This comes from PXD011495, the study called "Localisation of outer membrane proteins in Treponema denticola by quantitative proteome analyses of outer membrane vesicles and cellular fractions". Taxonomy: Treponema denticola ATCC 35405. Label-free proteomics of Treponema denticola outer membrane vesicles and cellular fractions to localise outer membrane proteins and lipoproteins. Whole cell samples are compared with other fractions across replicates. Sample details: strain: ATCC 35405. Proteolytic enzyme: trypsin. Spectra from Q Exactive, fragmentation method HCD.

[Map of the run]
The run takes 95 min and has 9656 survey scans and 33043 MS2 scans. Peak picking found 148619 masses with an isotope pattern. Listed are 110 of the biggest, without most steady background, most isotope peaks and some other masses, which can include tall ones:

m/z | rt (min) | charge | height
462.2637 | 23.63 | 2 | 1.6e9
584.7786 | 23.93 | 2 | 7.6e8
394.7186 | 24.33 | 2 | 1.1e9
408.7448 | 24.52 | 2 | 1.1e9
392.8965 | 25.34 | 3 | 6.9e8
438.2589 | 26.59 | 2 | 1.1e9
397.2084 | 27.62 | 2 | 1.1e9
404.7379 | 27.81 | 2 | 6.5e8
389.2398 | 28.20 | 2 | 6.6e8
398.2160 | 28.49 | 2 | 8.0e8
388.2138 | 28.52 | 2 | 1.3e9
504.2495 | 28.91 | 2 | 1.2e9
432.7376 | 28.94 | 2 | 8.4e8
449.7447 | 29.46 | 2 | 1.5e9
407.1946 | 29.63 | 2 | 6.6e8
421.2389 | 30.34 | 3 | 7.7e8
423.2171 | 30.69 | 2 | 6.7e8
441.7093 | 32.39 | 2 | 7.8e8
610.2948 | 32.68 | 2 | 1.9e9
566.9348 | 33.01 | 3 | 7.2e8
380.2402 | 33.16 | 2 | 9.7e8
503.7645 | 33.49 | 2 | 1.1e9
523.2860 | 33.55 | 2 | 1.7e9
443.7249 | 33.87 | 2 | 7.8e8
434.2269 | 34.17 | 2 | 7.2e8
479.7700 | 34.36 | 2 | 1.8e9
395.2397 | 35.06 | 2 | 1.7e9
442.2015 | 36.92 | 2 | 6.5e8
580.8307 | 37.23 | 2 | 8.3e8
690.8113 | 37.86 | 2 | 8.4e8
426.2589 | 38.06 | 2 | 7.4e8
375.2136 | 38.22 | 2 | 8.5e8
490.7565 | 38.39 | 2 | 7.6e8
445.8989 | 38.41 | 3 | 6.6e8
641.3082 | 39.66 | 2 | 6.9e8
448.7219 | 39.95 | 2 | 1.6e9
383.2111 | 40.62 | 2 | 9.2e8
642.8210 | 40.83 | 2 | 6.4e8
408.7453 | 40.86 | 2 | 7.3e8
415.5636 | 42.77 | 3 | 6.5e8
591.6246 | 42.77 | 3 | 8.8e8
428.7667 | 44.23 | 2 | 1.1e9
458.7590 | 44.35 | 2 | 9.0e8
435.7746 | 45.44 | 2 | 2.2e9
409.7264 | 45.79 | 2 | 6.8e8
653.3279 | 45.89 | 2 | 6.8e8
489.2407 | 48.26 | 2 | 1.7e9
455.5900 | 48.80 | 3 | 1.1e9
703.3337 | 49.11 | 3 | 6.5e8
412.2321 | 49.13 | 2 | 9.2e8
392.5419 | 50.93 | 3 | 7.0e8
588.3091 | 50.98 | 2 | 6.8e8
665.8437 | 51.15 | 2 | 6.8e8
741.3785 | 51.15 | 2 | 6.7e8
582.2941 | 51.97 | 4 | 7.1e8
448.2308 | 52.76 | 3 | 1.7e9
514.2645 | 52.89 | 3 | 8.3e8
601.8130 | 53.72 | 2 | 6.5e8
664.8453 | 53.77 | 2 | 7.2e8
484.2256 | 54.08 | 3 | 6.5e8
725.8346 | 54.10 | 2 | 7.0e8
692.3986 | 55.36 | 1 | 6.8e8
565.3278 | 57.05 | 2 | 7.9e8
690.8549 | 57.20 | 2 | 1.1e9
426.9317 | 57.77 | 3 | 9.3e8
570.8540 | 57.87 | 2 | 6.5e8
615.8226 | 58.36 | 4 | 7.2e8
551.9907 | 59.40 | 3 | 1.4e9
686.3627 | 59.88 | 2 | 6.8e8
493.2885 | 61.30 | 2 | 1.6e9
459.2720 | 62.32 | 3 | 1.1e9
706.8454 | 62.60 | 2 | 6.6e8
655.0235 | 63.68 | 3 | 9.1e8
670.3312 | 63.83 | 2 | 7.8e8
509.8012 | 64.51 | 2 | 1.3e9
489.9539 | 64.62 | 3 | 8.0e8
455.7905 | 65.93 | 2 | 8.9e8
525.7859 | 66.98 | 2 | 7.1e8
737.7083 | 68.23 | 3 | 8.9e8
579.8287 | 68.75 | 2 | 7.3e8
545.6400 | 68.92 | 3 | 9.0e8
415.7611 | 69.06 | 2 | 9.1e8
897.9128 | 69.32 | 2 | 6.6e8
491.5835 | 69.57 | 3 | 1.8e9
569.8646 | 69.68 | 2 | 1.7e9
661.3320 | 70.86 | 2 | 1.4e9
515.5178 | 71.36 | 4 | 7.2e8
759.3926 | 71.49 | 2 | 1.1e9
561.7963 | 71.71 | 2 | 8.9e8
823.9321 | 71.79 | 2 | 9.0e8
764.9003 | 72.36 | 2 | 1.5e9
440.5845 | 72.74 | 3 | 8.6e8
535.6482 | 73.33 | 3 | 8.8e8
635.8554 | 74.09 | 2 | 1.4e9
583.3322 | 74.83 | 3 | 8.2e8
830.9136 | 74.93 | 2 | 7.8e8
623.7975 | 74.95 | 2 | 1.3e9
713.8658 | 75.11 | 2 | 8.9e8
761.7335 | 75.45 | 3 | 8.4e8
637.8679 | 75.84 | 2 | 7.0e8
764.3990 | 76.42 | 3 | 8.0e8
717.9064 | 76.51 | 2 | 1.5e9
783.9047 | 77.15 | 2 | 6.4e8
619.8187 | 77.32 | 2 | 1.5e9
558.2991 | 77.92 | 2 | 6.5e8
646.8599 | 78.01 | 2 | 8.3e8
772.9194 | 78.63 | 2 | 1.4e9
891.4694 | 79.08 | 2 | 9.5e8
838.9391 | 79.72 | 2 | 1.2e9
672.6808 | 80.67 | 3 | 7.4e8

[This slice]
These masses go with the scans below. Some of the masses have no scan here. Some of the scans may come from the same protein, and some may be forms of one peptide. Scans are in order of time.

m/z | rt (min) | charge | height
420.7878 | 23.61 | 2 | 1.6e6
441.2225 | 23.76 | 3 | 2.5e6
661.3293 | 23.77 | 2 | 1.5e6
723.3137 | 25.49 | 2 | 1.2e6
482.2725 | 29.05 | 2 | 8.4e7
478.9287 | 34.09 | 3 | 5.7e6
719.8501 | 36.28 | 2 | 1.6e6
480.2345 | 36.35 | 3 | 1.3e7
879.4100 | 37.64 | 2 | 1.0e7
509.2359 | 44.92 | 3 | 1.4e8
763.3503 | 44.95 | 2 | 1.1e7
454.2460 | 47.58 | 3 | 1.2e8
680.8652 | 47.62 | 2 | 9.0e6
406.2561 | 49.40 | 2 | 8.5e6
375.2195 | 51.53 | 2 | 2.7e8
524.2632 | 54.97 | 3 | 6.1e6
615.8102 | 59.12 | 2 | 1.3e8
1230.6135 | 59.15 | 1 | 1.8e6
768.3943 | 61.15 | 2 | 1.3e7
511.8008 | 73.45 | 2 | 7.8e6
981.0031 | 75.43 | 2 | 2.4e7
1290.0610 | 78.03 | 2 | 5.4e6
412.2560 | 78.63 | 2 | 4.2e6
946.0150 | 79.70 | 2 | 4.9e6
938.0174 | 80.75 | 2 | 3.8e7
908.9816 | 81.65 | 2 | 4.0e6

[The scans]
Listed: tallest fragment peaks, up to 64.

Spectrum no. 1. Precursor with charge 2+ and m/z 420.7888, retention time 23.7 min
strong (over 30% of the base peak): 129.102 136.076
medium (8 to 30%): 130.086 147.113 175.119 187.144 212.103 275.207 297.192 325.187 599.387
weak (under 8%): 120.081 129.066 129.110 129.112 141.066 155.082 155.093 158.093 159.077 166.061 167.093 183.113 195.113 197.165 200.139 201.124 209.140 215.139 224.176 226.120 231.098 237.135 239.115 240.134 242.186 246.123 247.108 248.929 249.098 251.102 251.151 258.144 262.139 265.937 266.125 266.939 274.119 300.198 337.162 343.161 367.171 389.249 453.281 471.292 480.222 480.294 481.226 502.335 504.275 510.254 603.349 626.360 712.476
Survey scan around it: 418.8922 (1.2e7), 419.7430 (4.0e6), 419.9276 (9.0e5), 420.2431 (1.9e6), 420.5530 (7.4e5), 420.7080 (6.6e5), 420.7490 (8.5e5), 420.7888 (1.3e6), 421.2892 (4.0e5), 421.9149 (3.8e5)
Assignment: KLPGGIKK - 90%
Annotated peaks:
y1	147.113
y2	275.207
y5	502.335
y6	599.387
y6++	300.198
y7	712.476
b2	242.186
b5	453.281
y1-H2O	129.102
y1-NH3	130.086
b2-H2O	224.176
internal PGG	212.103
internal LPGG	325.187

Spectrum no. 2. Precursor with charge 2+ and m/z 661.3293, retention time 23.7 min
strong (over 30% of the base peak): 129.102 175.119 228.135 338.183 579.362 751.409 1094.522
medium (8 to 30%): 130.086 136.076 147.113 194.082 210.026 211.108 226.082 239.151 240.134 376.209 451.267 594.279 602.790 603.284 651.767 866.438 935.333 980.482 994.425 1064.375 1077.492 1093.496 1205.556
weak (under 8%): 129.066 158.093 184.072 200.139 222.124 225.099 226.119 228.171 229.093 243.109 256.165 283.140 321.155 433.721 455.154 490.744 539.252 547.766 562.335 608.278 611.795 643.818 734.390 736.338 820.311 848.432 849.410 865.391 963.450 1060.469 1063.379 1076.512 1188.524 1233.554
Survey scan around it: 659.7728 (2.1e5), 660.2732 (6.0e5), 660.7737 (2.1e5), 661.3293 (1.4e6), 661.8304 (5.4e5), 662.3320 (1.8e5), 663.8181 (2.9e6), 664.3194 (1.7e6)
Assignment: VQNNDGDKIYR - 99%
Annotated peaks:
y1	175.119
y2	338.183
y3	451.267
y4	579.362
y6	751.409
y6++	376.209
y7	866.438
y7++	433.721
y8	980.482
y8++	490.744
y9	1094.522
y9++	547.766
y10++	611.795
b2	228.135
y1-NH3	158.093
y2-NH3	321.155
y4-NH3	562.335
y6-NH3	734.390
y7-H2O	848.432
y7-NH3	849.410
y8-NH3	963.450
y9-H2O	1076.512
y9-NH3	1077.492
y9-NH3++	539.252
y10-NH3	1205.556
y10-H2O++	602.790
y10-NH3++	603.284
b2-NH3	211.108
a2	200.139
internal NN	229.093
internal QN	243.109
imm. Y	136.076

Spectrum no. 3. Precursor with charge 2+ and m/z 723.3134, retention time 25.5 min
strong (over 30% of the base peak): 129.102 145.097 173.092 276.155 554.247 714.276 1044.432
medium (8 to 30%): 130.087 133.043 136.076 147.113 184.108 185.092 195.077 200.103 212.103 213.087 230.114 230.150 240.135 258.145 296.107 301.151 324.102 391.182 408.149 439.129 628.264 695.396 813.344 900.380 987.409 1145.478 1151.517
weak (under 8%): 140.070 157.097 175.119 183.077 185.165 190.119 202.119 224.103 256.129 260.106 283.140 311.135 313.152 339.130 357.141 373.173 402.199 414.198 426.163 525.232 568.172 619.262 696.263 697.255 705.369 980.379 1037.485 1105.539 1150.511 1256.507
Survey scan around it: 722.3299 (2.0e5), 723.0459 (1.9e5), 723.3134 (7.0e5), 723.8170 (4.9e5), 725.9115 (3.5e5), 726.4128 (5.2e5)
Assignment: TAQTGSSVC(+57.02)YDEK - 99%
Annotated peaks:
y1	147.113
y2	276.155
y3	391.182
y4	554.247
y5	714.276
y6	813.344
y7	900.380
y8	987.409
y9	1044.432
y10	1145.478
b2	173.092
b3	301.151
b4	402.199
y1-H2O	129.102
y1-NH3	130.087
y2-H2O	258.145
y3-H2O	373.173
y5-H2O	696.263
y5-NH3	697.255
y11-NH3	1256.507
y11-H2O++	628.264
b3-H2O	283.140
a2	145.097
internal AQ	200.103
internal QT-CO	202.119
internal QT-H2O	212.103
internal QT	230.114
internal VC(+57.02)	260.106
internal C(+57.02)Y-CO	296.107
internal C(+57.02)Y	324.102
internal C(+57.02)YD	439.129
internal C(+57.02)YDE	568.172
imm. C(cam)	133.043
imm. Y	136.076

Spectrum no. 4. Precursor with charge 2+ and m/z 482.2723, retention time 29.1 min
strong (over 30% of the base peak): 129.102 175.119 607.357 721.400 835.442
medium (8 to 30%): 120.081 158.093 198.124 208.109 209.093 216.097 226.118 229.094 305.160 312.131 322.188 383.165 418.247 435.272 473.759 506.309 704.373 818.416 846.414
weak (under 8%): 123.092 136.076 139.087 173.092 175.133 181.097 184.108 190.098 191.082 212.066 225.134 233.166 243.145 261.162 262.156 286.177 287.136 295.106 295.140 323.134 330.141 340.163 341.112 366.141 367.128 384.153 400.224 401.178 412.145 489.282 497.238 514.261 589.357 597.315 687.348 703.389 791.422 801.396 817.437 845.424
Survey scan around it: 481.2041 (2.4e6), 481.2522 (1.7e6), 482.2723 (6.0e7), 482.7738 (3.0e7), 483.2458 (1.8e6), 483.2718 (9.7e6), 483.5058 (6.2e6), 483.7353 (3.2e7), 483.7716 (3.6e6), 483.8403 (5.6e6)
Assignment: KNNTALFR - 99%
Annotated peaks:
y1	175.119
y2	322.188
y3	435.272
y4	506.309
y5	607.357
y6	721.400
y7	835.442
b2	243.145
y1-NH3	158.093
y2-NH3	305.160
y3-NH3	418.247
y4-NH3	489.282
y6-H2O	703.389
y6-NH3	704.373
y7-H2O	817.437
y7-NH3	818.416
b2-H2O	225.134
b2-NH3	226.118
b3-NH3	340.163
parent-NH3++	473.759
internal TA	173.092
internal NT	216.097
internal NN	229.094
internal LF-CO	233.166
internal LF	261.162
internal TAL	286.177
internal NTA	287.136
internal NNT-H2O	312.131
internal NNT	330.141
internal NNTA	401.178
imm. F	120.081

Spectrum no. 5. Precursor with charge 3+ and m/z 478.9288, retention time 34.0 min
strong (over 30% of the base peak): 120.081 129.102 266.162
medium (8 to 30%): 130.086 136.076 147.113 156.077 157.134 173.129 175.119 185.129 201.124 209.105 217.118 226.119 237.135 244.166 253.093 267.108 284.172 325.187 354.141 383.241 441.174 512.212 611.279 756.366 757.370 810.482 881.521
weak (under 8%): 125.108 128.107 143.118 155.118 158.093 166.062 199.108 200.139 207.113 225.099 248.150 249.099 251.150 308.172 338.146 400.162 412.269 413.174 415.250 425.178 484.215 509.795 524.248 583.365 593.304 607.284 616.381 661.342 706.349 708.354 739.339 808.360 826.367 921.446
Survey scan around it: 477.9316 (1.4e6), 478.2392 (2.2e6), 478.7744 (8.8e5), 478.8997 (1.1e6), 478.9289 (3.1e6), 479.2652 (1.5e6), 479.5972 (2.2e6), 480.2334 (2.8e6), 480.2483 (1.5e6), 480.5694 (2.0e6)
Assignment: LSSEHAVQSIVHK - 99%
Annotated peaks:
y1	147.113
y2	284.172
y3	383.241
y7	810.482
y8	881.521
y9++	509.795
y12++	661.342
b2	201.124
y1-H2O	129.102
y1-NH3	130.086
y2-H2O	266.162
b6-H2O	607.284
b7-H2O	706.349
b9-H2O	921.446
a2	173.129
internal HAV	308.172
internal EHA	338.146
internal SEH	354.141
internal SEHA	425.178
internal SSEH	441.174

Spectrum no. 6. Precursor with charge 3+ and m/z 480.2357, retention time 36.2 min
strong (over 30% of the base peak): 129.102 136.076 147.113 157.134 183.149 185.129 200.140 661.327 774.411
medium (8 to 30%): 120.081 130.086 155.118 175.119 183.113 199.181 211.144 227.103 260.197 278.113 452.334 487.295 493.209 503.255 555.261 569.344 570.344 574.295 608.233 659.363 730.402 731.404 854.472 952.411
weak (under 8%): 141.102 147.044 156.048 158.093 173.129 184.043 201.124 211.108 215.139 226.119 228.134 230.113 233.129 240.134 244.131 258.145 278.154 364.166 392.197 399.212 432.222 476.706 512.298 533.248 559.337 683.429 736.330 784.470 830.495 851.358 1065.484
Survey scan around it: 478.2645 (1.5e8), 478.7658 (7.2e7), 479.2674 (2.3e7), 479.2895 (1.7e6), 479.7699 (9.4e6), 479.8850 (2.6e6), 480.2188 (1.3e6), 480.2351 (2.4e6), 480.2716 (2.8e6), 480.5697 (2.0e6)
Assignment: YPIITDKDEGC(+57.02)K - 99%
Annotated peaks:
y1	147.113
y3	364.166
y4	493.209
y5	608.233
y6	736.330
y7	851.358
y8	952.411
y8++	476.706
y9	1065.484
y9++	533.248
b4	487.295
y1-H2O	129.102
y1-NH3	130.086
a2	233.129
imm. Y	136.076

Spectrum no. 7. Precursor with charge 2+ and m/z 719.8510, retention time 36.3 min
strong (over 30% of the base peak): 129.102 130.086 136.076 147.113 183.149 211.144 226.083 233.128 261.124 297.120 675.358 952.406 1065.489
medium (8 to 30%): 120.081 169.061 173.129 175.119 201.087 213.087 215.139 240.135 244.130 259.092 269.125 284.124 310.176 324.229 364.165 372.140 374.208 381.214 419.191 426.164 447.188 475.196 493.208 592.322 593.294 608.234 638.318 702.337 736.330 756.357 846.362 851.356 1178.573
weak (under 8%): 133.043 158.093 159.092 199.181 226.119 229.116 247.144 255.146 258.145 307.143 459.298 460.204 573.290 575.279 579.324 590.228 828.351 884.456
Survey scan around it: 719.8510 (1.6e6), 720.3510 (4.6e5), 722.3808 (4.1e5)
The same neutral mass as scan 6, at another charge and at about the same time. The peaks in common include scan 6's y1, y3, y4, y5, y6, y7, y8 and y9.
Assignment: YPIITDKDEGC(+57.02)K - 99%
Annotated peaks:
y1	147.113
y2	307.143
y3	364.165
y4	493.208
y5	608.234
y6	736.330
y7	851.356
y8	952.406
y9	1065.489
y10	1178.573
y11++	638.318
b2	261.124
b3	374.208
y1-H2O	129.102
y1-NH3	130.086
y4-H2O	475.196
y5-H2O	590.228
a2	233.128
internal PI-CO	183.149
internal PI	211.144
internal IT	215.139
internal DK	244.130
internal PII	324.229
internal TDKD	460.204
imm. C(cam)	133.043
imm. Y	136.076

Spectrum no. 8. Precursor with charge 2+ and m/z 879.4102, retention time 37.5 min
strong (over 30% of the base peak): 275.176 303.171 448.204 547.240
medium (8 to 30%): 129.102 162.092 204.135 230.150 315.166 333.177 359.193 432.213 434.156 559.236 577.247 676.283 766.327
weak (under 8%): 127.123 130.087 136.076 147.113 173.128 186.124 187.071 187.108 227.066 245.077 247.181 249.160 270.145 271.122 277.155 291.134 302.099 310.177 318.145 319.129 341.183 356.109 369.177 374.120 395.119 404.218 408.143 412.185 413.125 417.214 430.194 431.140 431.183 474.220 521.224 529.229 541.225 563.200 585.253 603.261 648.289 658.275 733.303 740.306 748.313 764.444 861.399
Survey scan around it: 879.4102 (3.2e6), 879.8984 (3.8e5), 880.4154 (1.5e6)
Assignment: no peptide assigned

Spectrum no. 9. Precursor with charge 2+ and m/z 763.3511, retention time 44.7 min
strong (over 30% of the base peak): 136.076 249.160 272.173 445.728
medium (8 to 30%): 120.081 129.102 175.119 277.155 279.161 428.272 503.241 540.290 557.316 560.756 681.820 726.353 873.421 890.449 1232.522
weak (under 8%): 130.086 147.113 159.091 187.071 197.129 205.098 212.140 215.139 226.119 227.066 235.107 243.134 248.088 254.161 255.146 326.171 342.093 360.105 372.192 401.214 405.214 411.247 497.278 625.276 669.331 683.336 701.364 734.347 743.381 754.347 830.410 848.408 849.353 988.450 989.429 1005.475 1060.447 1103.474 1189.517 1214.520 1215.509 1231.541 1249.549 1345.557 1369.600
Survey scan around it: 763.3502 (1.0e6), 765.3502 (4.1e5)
Assignment: YLEDDFGEERPR - 99%
Annotated peaks:
y1	175.119
y2	272.173
y3	428.272
y4	557.316
y6	743.381
y6++	372.192
y7	890.449
y7++	445.728
y8	1005.475
y8++	503.241
y9++	560.756
y10	1249.549
y10++	625.276
y11++	681.820
b2	277.155
y2-H2O	254.161
y2-NH3	255.146
y3-NH3	411.247
y4-NH3	540.290
y5-NH3	669.331
y6-NH3	726.353
y7-NH3	873.421
y8-NH3	988.450
y9-NH3	1103.474
y10-H2O	1231.541
y10-NH3	1232.522
a2	249.160
parent-H2O++	754.347
internal GE	187.071
internal FG	205.098
internal LE-CO	215.139
internal LE	243.134
internal EDD-H2O	342.093
internal EDD	360.105
imm. F	120.081
imm. Y	136.076

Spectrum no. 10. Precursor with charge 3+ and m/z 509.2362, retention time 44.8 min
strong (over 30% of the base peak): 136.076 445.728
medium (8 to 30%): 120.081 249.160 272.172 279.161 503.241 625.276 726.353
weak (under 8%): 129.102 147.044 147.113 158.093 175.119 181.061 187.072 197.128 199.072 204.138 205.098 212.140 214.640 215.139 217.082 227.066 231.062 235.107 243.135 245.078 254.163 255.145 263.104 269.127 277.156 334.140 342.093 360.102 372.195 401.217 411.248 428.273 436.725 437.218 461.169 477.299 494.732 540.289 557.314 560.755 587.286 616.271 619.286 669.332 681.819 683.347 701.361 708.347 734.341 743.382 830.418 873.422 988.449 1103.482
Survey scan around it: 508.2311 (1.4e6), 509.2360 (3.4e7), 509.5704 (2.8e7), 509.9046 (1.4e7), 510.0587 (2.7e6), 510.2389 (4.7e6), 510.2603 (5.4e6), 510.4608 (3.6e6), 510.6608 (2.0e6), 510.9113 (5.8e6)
Same neutral mass as scan 9, in a different charge state and at about the same time. The peaks in common include scan 9's y4, y6, y6++, y7++, y8++, y9++, y10++ and y11++.
Assignment: YLEDDFGEERPR - 99%
Annotated peaks:
y1	175.119
y2	272.172
y3	428.273
y3++	214.640
y4	557.314
y4++	279.161
y6	743.382
y6++	372.195
y7++	445.728
y8++	503.241
y9++	560.755
y10++	625.276
y11++	681.819
b2	277.156
y1-NH3	158.093
y2-H2O	254.163
y2-NH3	255.145
y3-NH3	411.248
y4-NH3	540.289
y5-NH3	669.332
y6-NH3	726.353
y7-NH3	873.422
y7-H2O++	436.725
y7-NH3++	437.218
y8-NH3	988.449
y8-NH3++	494.732
y9-NH3	1103.482
y10-H2O++	616.271
a2	249.160
internal GE	187.072
internal FG	205.098
internal LE-CO	215.139
internal ED-CO	217.082
internal ED-H2O	227.066
internal DD	231.062
internal DF-CO	235.107
internal LE	243.135
internal ED	245.078
internal DF	263.104
internal FGE	334.140
internal EDD-H2O	342.093
internal EDD	360.102
imm. F	120.081
imm. Y	136.076

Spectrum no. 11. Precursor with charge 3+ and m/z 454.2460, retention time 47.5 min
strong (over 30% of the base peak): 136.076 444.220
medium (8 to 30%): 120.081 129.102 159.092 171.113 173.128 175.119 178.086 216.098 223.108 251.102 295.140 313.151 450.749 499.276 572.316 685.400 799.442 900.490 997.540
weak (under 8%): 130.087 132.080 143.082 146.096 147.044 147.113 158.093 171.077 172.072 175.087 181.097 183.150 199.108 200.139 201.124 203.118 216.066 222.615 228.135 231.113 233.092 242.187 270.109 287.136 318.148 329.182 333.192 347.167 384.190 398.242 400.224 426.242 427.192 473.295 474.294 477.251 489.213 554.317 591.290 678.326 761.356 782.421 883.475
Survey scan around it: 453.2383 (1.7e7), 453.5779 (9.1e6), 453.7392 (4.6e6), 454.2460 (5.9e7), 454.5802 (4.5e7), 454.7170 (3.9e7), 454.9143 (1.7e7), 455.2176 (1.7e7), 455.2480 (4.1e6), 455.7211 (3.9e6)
Assignment: YSLPTNLKPGDR - 99%
Annotated peaks:
y1	175.119
y3	347.167
y4	444.220
y4++	222.615
y5	572.316
y6	685.400
y7	799.442
y7++	400.224
y8	900.490
y8++	450.749
y9	997.540
y9++	499.276
b2	251.102
y1-NH3	158.093
y4-NH3	427.192
y7-NH3	782.421
b2-H2O	233.092
a2	223.108
internal PT-CO	171.113
internal SL-CO	173.128
internal PT-H2O	181.097
internal PT	199.108
internal NL-CO	200.139
internal SL	201.124
internal TN	216.098
internal NL	228.135
internal LK	242.187
internal PGD	270.109
internal PTN-H2O	295.140
internal PTN	313.151
internal TNL	329.182
imm. Y	136.076

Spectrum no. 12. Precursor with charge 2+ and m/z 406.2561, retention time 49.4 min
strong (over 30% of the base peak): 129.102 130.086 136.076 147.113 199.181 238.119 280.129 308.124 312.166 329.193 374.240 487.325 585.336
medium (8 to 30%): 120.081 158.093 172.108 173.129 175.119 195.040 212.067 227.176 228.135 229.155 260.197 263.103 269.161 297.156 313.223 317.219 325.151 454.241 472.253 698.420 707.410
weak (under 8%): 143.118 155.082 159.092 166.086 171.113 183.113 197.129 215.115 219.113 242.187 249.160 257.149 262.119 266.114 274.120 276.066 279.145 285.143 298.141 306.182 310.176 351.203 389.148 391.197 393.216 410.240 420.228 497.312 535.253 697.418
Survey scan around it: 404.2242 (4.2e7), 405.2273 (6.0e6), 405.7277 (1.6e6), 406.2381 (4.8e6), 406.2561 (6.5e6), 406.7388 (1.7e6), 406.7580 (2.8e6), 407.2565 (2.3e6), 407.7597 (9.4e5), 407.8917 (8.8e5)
Assignment: IILE(+14.02)PGR - 90%
Annotated peaks:
y1	175.119
y3	329.193
y4	472.253
y5	585.336
y6	698.420
b2	227.176
y1-NH3	158.093
y2-NH3	215.115
y3-NH3	312.166
y4-H2O	454.241
a2	199.181
internal E(+14.02)PG-H2O	280.129
internal E(+14.02)PG	298.141

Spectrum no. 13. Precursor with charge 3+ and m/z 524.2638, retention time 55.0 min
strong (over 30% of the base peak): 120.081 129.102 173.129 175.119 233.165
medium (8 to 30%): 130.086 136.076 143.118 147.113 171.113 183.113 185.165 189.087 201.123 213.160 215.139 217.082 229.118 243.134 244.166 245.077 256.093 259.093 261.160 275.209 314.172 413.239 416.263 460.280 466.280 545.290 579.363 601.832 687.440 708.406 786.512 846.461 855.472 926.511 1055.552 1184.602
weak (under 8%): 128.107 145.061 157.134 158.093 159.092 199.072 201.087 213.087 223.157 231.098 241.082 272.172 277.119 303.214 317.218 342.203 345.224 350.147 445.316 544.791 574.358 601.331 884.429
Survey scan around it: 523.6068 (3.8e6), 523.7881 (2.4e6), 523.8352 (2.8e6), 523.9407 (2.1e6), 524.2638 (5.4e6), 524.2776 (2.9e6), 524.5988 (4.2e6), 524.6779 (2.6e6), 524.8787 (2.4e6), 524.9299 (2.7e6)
Assignment: LGSEEEAFELYKR - 99%
Annotated peaks:
y1	175.119
y2	303.214
y3	466.280
y4	579.363
y5	708.406
y6	855.472
y7	926.511
y8	1055.552
y9	1184.602
b2	171.113
y1-NH3	158.093
a2	143.118
imm. F	120.081
imm. Y	136.076
Probable second peptide in the scan: FLVLEAVKK, 2+, precursor 523.83. Ions: y1 147.113, b2 261.160, y2 275.209, y4 445.316, y5 574.358, y6 687.440, y7 786.512

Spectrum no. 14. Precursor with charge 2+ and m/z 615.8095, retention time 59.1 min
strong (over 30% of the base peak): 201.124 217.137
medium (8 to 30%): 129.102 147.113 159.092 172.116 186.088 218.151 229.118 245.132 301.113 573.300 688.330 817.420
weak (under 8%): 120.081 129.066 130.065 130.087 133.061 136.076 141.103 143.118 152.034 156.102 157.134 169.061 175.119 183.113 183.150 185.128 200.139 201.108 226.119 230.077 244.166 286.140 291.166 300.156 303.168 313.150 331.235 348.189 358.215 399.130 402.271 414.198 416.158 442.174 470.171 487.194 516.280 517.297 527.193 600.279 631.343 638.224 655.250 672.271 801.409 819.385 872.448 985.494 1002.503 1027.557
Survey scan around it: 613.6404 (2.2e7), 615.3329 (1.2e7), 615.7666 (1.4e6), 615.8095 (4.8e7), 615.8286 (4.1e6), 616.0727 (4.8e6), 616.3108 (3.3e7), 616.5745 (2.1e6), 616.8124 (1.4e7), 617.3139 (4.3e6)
Assignment: DIGQWNDAIAK - 99%
Annotated peaks:
y1	147.113
y2	218.151
y3	331.235
y4	402.271
y5	517.297
y6	631.343
y7	817.420
y9	1002.503
b2	229.118
b3	286.140
b4	414.198
b5	600.279
y1-H2O	129.102
y1-NH3	130.087
y2-H2O	200.139
a2	201.124
internal AI-CO	157.134
internal AI	185.128
internal GQ	186.088
internal ND	230.077
internal DAI	300.156
internal NDA	301.113
internal WND	416.158
internal WNDA	487.194
imm. W	159.092

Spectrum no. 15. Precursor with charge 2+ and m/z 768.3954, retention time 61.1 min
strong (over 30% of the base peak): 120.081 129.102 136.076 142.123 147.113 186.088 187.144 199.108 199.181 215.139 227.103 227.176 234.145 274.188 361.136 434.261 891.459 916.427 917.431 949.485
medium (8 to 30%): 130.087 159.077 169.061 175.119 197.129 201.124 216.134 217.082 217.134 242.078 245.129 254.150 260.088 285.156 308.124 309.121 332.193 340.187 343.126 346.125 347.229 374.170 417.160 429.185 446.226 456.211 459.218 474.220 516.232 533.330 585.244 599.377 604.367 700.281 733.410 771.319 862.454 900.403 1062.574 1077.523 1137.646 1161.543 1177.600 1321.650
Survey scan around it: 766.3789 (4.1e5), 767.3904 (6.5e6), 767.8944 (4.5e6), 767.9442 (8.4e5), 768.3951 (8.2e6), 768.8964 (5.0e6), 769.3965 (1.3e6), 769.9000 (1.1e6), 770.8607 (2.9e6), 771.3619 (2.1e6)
Assignment: ITGSDISEEAVSLSK - 99%
Annotated peaks:
y1	147.113
y2	234.145
y3	347.229
y4	434.261
y5	533.330
y6	604.367
y7	733.410
y8	862.454
y9	949.485
y10	1062.574
y11	1177.600
y13	1321.650
b2	215.139
b5	474.220
y1-H2O	129.102
y1-NH3	130.087
y2-H2O	216.134
b2-H2O	197.129
b3-H2O	254.150
b5-H2O	456.211
a2	187.144
a5	446.226
internal GSD-H2O	242.078
internal GSD	260.088
internal SEE	346.125
internal TGSD	361.136
internal SEEA	417.160

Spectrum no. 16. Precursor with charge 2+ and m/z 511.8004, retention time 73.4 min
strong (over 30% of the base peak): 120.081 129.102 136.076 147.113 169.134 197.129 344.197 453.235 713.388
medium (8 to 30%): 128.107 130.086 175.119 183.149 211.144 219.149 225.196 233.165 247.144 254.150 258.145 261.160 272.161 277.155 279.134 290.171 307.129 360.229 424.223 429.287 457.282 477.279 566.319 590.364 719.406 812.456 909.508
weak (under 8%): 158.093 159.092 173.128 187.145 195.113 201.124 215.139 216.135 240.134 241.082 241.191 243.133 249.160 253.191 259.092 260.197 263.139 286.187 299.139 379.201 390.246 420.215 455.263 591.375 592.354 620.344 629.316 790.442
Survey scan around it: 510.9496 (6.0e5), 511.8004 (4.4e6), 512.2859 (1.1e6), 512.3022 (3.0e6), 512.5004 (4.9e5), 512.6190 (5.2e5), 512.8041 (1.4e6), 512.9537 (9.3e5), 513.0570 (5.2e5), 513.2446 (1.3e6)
Assignment: no reliable match

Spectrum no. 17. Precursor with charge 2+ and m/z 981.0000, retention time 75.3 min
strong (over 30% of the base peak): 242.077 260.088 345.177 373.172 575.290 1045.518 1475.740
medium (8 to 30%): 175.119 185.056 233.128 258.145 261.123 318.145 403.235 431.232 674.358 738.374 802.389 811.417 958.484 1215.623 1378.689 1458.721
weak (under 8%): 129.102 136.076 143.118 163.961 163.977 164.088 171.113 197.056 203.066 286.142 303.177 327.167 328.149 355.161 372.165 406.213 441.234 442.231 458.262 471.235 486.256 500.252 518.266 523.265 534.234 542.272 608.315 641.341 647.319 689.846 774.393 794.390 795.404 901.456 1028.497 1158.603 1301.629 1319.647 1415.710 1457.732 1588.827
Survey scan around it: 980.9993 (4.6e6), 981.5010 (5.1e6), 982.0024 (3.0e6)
Assignment: DSGLIPYGISFHVGSQQR - 99%
Annotated peaks:
y1	175.119
y2	303.177
y3	431.232
y4	518.266
y5	575.290
y6	674.358
y7	811.417
y8	958.484
y9	1045.518
y9++	523.265
y10	1158.603
y11	1215.623
y11++	608.315
y12	1378.689
y12++	689.846
y13	1475.740
y13++	738.374
y14	1588.827
b2	203.066
b3	260.088
b4	373.172
b5	486.256
y7-NH3	794.390
y9-NH3	1028.497
y13-H2O	1457.732
y13-NH3	1458.721
b2-H2O	185.056
b3-H2O	242.077
b4-H2O	355.161
a4	345.177
a5	458.262
internal GL-CO	143.118
internal GL	171.113
internal PY-CO	233.128
internal SGL	258.145
internal PY	261.123
internal PYG	318.145
internal SFH	372.165
internal SFHV	471.235
imm. Y	136.076

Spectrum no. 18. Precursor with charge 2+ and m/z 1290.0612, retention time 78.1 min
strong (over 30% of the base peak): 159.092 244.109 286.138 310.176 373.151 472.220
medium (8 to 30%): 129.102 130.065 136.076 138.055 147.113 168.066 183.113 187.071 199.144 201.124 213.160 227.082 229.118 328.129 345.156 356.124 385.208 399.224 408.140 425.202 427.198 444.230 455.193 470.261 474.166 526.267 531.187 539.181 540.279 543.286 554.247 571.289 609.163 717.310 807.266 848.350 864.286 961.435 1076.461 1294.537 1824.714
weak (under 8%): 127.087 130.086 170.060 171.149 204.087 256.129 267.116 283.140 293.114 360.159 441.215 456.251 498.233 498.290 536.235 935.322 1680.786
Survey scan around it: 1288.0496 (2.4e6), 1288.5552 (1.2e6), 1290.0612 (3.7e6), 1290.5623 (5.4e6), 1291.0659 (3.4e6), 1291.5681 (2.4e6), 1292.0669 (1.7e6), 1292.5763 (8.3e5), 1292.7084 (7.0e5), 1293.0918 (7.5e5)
Assignment: WGEVVLAGPTC(+57.02)DSMDIMYEDYK - 99%
Annotated peaks:
y1	147.113
y2	310.176
y3	425.202
y4	554.247
y5	717.310
y6	848.350
y7	961.435
y8	1076.461
y10	1294.537
y15	1824.714
b2	244.109
b3	373.151
b4	472.220
b5	571.289
y1-H2O	129.102
y1-NH3	130.086
y4-H2O	536.235
a3	345.156
internal VV-CO	171.149
internal GE	187.071
internal VV	199.144
internal EV-CO	201.124
internal VL	213.160
internal EV	229.118
internal GPT	256.129
internal GEV	286.138
internal YE	293.114
internal MDI	360.159
internal GEVV	385.208
internal YED	408.140
internal PTC(+57.02)D	474.166
internal MYED	539.181
imm. Y	136.076
imm. W	159.092

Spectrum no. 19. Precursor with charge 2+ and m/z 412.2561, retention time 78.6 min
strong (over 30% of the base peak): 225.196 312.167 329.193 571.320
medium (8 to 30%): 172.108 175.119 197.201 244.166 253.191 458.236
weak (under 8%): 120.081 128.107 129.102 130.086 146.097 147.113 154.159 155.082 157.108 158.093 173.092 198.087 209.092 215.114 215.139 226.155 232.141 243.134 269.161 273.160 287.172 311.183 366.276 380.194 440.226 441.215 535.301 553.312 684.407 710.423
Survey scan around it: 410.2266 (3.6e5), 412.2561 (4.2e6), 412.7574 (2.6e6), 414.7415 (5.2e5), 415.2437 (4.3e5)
Assignment: (+26.02)-IILEPGR - 90%
Annotated peaks:
y1	175.119
y2	232.141
y3	329.193
y4	458.236
y5	571.320
y6	684.407
b2	253.191
b3	366.276
y1-H2O	157.108
y1-NH3	158.093
y2-NH3	215.114
y3-H2O	311.183
y3-NH3	312.167
y4-H2O	440.226
y4-NH3	441.215
y5-H2O	553.312
a2	225.196
internal PG	155.082
internal LE-CO	215.139
internal LE	243.134

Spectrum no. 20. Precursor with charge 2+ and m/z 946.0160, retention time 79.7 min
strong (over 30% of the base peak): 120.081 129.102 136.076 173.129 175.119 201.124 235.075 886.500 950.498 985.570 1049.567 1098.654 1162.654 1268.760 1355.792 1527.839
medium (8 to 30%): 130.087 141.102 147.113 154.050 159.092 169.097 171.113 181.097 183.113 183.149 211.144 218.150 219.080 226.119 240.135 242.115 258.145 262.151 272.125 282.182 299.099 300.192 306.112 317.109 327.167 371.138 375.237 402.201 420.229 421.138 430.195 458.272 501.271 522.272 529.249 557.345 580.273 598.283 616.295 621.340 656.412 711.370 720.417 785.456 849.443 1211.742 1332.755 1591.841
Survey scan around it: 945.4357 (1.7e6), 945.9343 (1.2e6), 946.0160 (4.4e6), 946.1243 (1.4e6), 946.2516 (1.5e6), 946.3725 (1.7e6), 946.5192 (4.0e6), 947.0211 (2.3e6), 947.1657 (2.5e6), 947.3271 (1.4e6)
Assignment: SLVGDSGILVTEVVM(+15.99)ISR - 99%
Annotated peaks:
y1	175.119
y2	262.151
y3	375.237
y4	522.272
y5	621.340
y7	849.443
y8	950.498
y9	1049.567
y10	1162.654
y12	1332.755
y15	1591.841
b2	201.124
b3	300.192
b7	616.295
y4-CH4SO	458.272
y5-CH4SO	557.345
y6-CH4SO	656.412
y7-CH4SO	785.456
y8-CH4SO	886.500
y9-CH4SO	985.570
y10-CH4SO	1098.654
y11-CH4SO	1211.742
y12-CH4SO	1268.760
y13-CH4SO	1355.792
y15-CH4SO	1527.839
b2-H2O	183.113
b3-H2O	282.182
b7-H2O	598.283
b8-H2O	711.370
a2	173.129
internal SGI-H2O	240.135
internal SGI	258.145
internal VGD	272.125
internal GDSG	317.109

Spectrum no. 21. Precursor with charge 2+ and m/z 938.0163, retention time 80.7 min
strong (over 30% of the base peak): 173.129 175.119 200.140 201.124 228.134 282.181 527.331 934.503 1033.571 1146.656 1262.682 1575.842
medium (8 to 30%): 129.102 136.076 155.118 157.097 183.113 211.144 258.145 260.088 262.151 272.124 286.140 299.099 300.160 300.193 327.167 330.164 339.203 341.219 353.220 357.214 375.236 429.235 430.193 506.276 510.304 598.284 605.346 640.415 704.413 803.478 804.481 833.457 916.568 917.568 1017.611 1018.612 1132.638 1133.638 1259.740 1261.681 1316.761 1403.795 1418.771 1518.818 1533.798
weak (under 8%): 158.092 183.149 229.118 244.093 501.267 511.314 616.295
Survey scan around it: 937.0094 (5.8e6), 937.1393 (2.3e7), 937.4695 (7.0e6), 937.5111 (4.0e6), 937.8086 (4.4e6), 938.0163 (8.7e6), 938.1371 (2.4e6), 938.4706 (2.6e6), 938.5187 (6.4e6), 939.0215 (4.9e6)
Compared with scan 20, this peptide measures about 16.00 Da lighter. Shared peaks include scan 20's b2, b3, b7, y1, y2 and y3. Shifted by that mass: scan 20's y4 to 506.276, y5 to 605.346, y7 to 833.457, y8 to 934.503, y9 to 1033.571.
Assignment: SLVGDSGILVTEVVMISR - 99%
Annotated peaks:
y1	175.119
y2	262.151
y3	375.236
y4	506.276
y5	605.346
y6	704.413
y7	833.457
y8	934.503
y9	1033.571
y10	1146.656
y11	1259.740
y12	1316.761
y13	1403.795
y14	1518.818
y15	1575.842
b2	201.124
b3	300.193
b4	357.214
b7	616.295
y1-NH3	158.092
b2-H2O	183.113
b3-H2O	282.181
b4-H2O	339.203
b7-H2O	598.284
a2	173.129
internal VG-CO	129.102
internal VG	157.097
internal EV	229.118
internal SGI	258.145
internal GDS	260.088
internal VGD	272.124
internal VTE	330.164
internal VTEV	429.235

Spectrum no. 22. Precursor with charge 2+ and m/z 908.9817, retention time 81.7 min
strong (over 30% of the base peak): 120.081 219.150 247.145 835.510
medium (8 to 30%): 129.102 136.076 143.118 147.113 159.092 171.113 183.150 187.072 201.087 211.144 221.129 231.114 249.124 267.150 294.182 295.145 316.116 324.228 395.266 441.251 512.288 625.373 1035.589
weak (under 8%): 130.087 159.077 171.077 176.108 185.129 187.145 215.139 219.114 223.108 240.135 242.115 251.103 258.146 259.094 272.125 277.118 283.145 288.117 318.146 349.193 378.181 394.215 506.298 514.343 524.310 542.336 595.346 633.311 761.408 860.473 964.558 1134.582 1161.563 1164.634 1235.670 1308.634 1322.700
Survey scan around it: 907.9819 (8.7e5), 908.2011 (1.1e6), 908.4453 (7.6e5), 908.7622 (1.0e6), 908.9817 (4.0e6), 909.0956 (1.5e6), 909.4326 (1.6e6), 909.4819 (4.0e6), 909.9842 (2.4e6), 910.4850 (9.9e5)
Assignment: VFFTSAEAEPLLAFFK - 99%
Annotated peaks:
y1	147.113
y2	294.182
y3	441.251
y4	512.288
y5	625.373
y7	835.510
y8	964.558
y9	1035.589
y10	1164.634
y11	1235.670
y12	1322.700
b2	247.145
b3	394.215
y1-H2O	129.102
y1-NH3	130.087
a2	219.150
internal SA	159.077
internal PL-CO	183.150
internal LA	185.129
internal AE	201.087
internal PL	211.144
internal AF	219.114
internal FT-CO	221.129
internal FT-H2O	231.114
internal FT	249.124
internal FF-CO	267.150
internal AEA	272.125
internal FF	295.145
internal PLL	324.228
internal PLLA	395.266
internal PLLAF	542.336
imm. F	120.081
Probable second peptide in the scan: GLIGEEFYSYAWFDADVKEEVEK, 3+, precursor 908.77. Ions: b2 171.113, y5 633.311, y6 761.408, y7 860.473, y10 1161.563, y11 1308.634

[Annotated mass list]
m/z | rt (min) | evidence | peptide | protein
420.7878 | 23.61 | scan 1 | KLPGGIKK | Alpha-galactosidase (Q73MQ5)
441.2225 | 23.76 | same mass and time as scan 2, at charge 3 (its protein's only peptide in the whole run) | VQNNDGDKIYR | Helicase XPB/Ssl2 N-terminal domain-containing protein (Q73R98) (rests on one peptide)
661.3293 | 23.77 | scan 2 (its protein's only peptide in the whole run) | VQNNDGDKIYR | Helicase XPB/Ssl2 N-terminal domain-containing protein (Q73R98) (rests on one peptide)
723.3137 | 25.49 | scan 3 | TAQTGSSVC(+57.02)YDEK | Alpha-galactosidase (Q73MQ5)
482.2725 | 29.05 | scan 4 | KNNTALFR | ornithine decarboxylase (Q73NP3)
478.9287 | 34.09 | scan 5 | LSSEHAVQSIVHK | Uncharacterized protein (Q73P61)
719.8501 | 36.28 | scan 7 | YPIITDKDEGC(+57.02)K | ornithine decarboxylase (Q73NP3)
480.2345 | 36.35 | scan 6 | YPIITDKDEGC(+57.02)K | ornithine decarboxylase (Q73NP3)
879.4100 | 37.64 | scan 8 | not assigned | -
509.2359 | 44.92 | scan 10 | YLEDDFGEERPR | ornithine decarboxylase (Q73NP3)
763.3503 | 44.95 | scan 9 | YLEDDFGEERPR | ornithine decarboxylase (Q73NP3)
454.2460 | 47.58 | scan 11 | YSLPTNLKPGDR | ornithine decarboxylase (Q73NP3)
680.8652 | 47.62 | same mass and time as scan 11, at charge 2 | YSLPTNLKPGDR | ornithine decarboxylase (Q73NP3)
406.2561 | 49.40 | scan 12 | IILE(+14.02)PGR | ornithine decarboxylase (Q73NP3)
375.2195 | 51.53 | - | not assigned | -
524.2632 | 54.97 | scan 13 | LGSEEEAFELYKR | Uncharacterized protein (Q73P61)
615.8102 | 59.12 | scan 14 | DIGQWNDAIAK | ornithine decarboxylase (Q73NP3)
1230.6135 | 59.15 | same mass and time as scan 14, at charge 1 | DIGQWNDAIAK | ornithine decarboxylase (Q73NP3)
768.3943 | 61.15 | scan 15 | ITGSDISEEAVSLSK | Uncharacterized protein (Q73P61)
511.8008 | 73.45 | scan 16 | not assigned | -
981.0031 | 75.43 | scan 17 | DSGLIPYGISFHVGSQQR | ornithine decarboxylase (Q73NP3)
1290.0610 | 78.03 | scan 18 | WGEVVLAGPTC(+57.02)DSMDIMYEDYK | ornithine decarboxylase (Q73NP3)
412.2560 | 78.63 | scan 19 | (+26.02)-IILEPGR | ornithine decarboxylase (Q73NP3)
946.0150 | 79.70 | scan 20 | SLVGDSGILVTEVVM(+15.99)ISR | ornithine decarboxylase (Q73NP3)
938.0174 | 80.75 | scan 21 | SLVGDSGILVTEVVMISR | ornithine decarboxylase (Q73NP3)
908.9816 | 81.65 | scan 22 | VFFTSAEAEPLLAFFK | Uncharacterized protein (Q73P61)

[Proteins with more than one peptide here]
- Scans 1 and 3: 2 peptides of Alpha-galactosidase (TDE_1453, Q73MQ5). These scans cover residues 50-62 and 386-393 of its 774 residues.
- Scans 4, 6, 7, 9, 10, 11, 12, 14, 17, 18, 19, 20 and 21: 9 peptides of ornithine decarboxylase (TDE_1109, Q73NP3). These scans cover residues 173-201, 247-291, 313-324 and 326-359 of its 389 residues.
- Scans 5, 13, 15 and 22: 4 peptides of Uncharacterized protein (TDE_0938, Q73P61). These scans cover residues 42-57, 114-126, 269-283 and 338-350 of its 403 residues.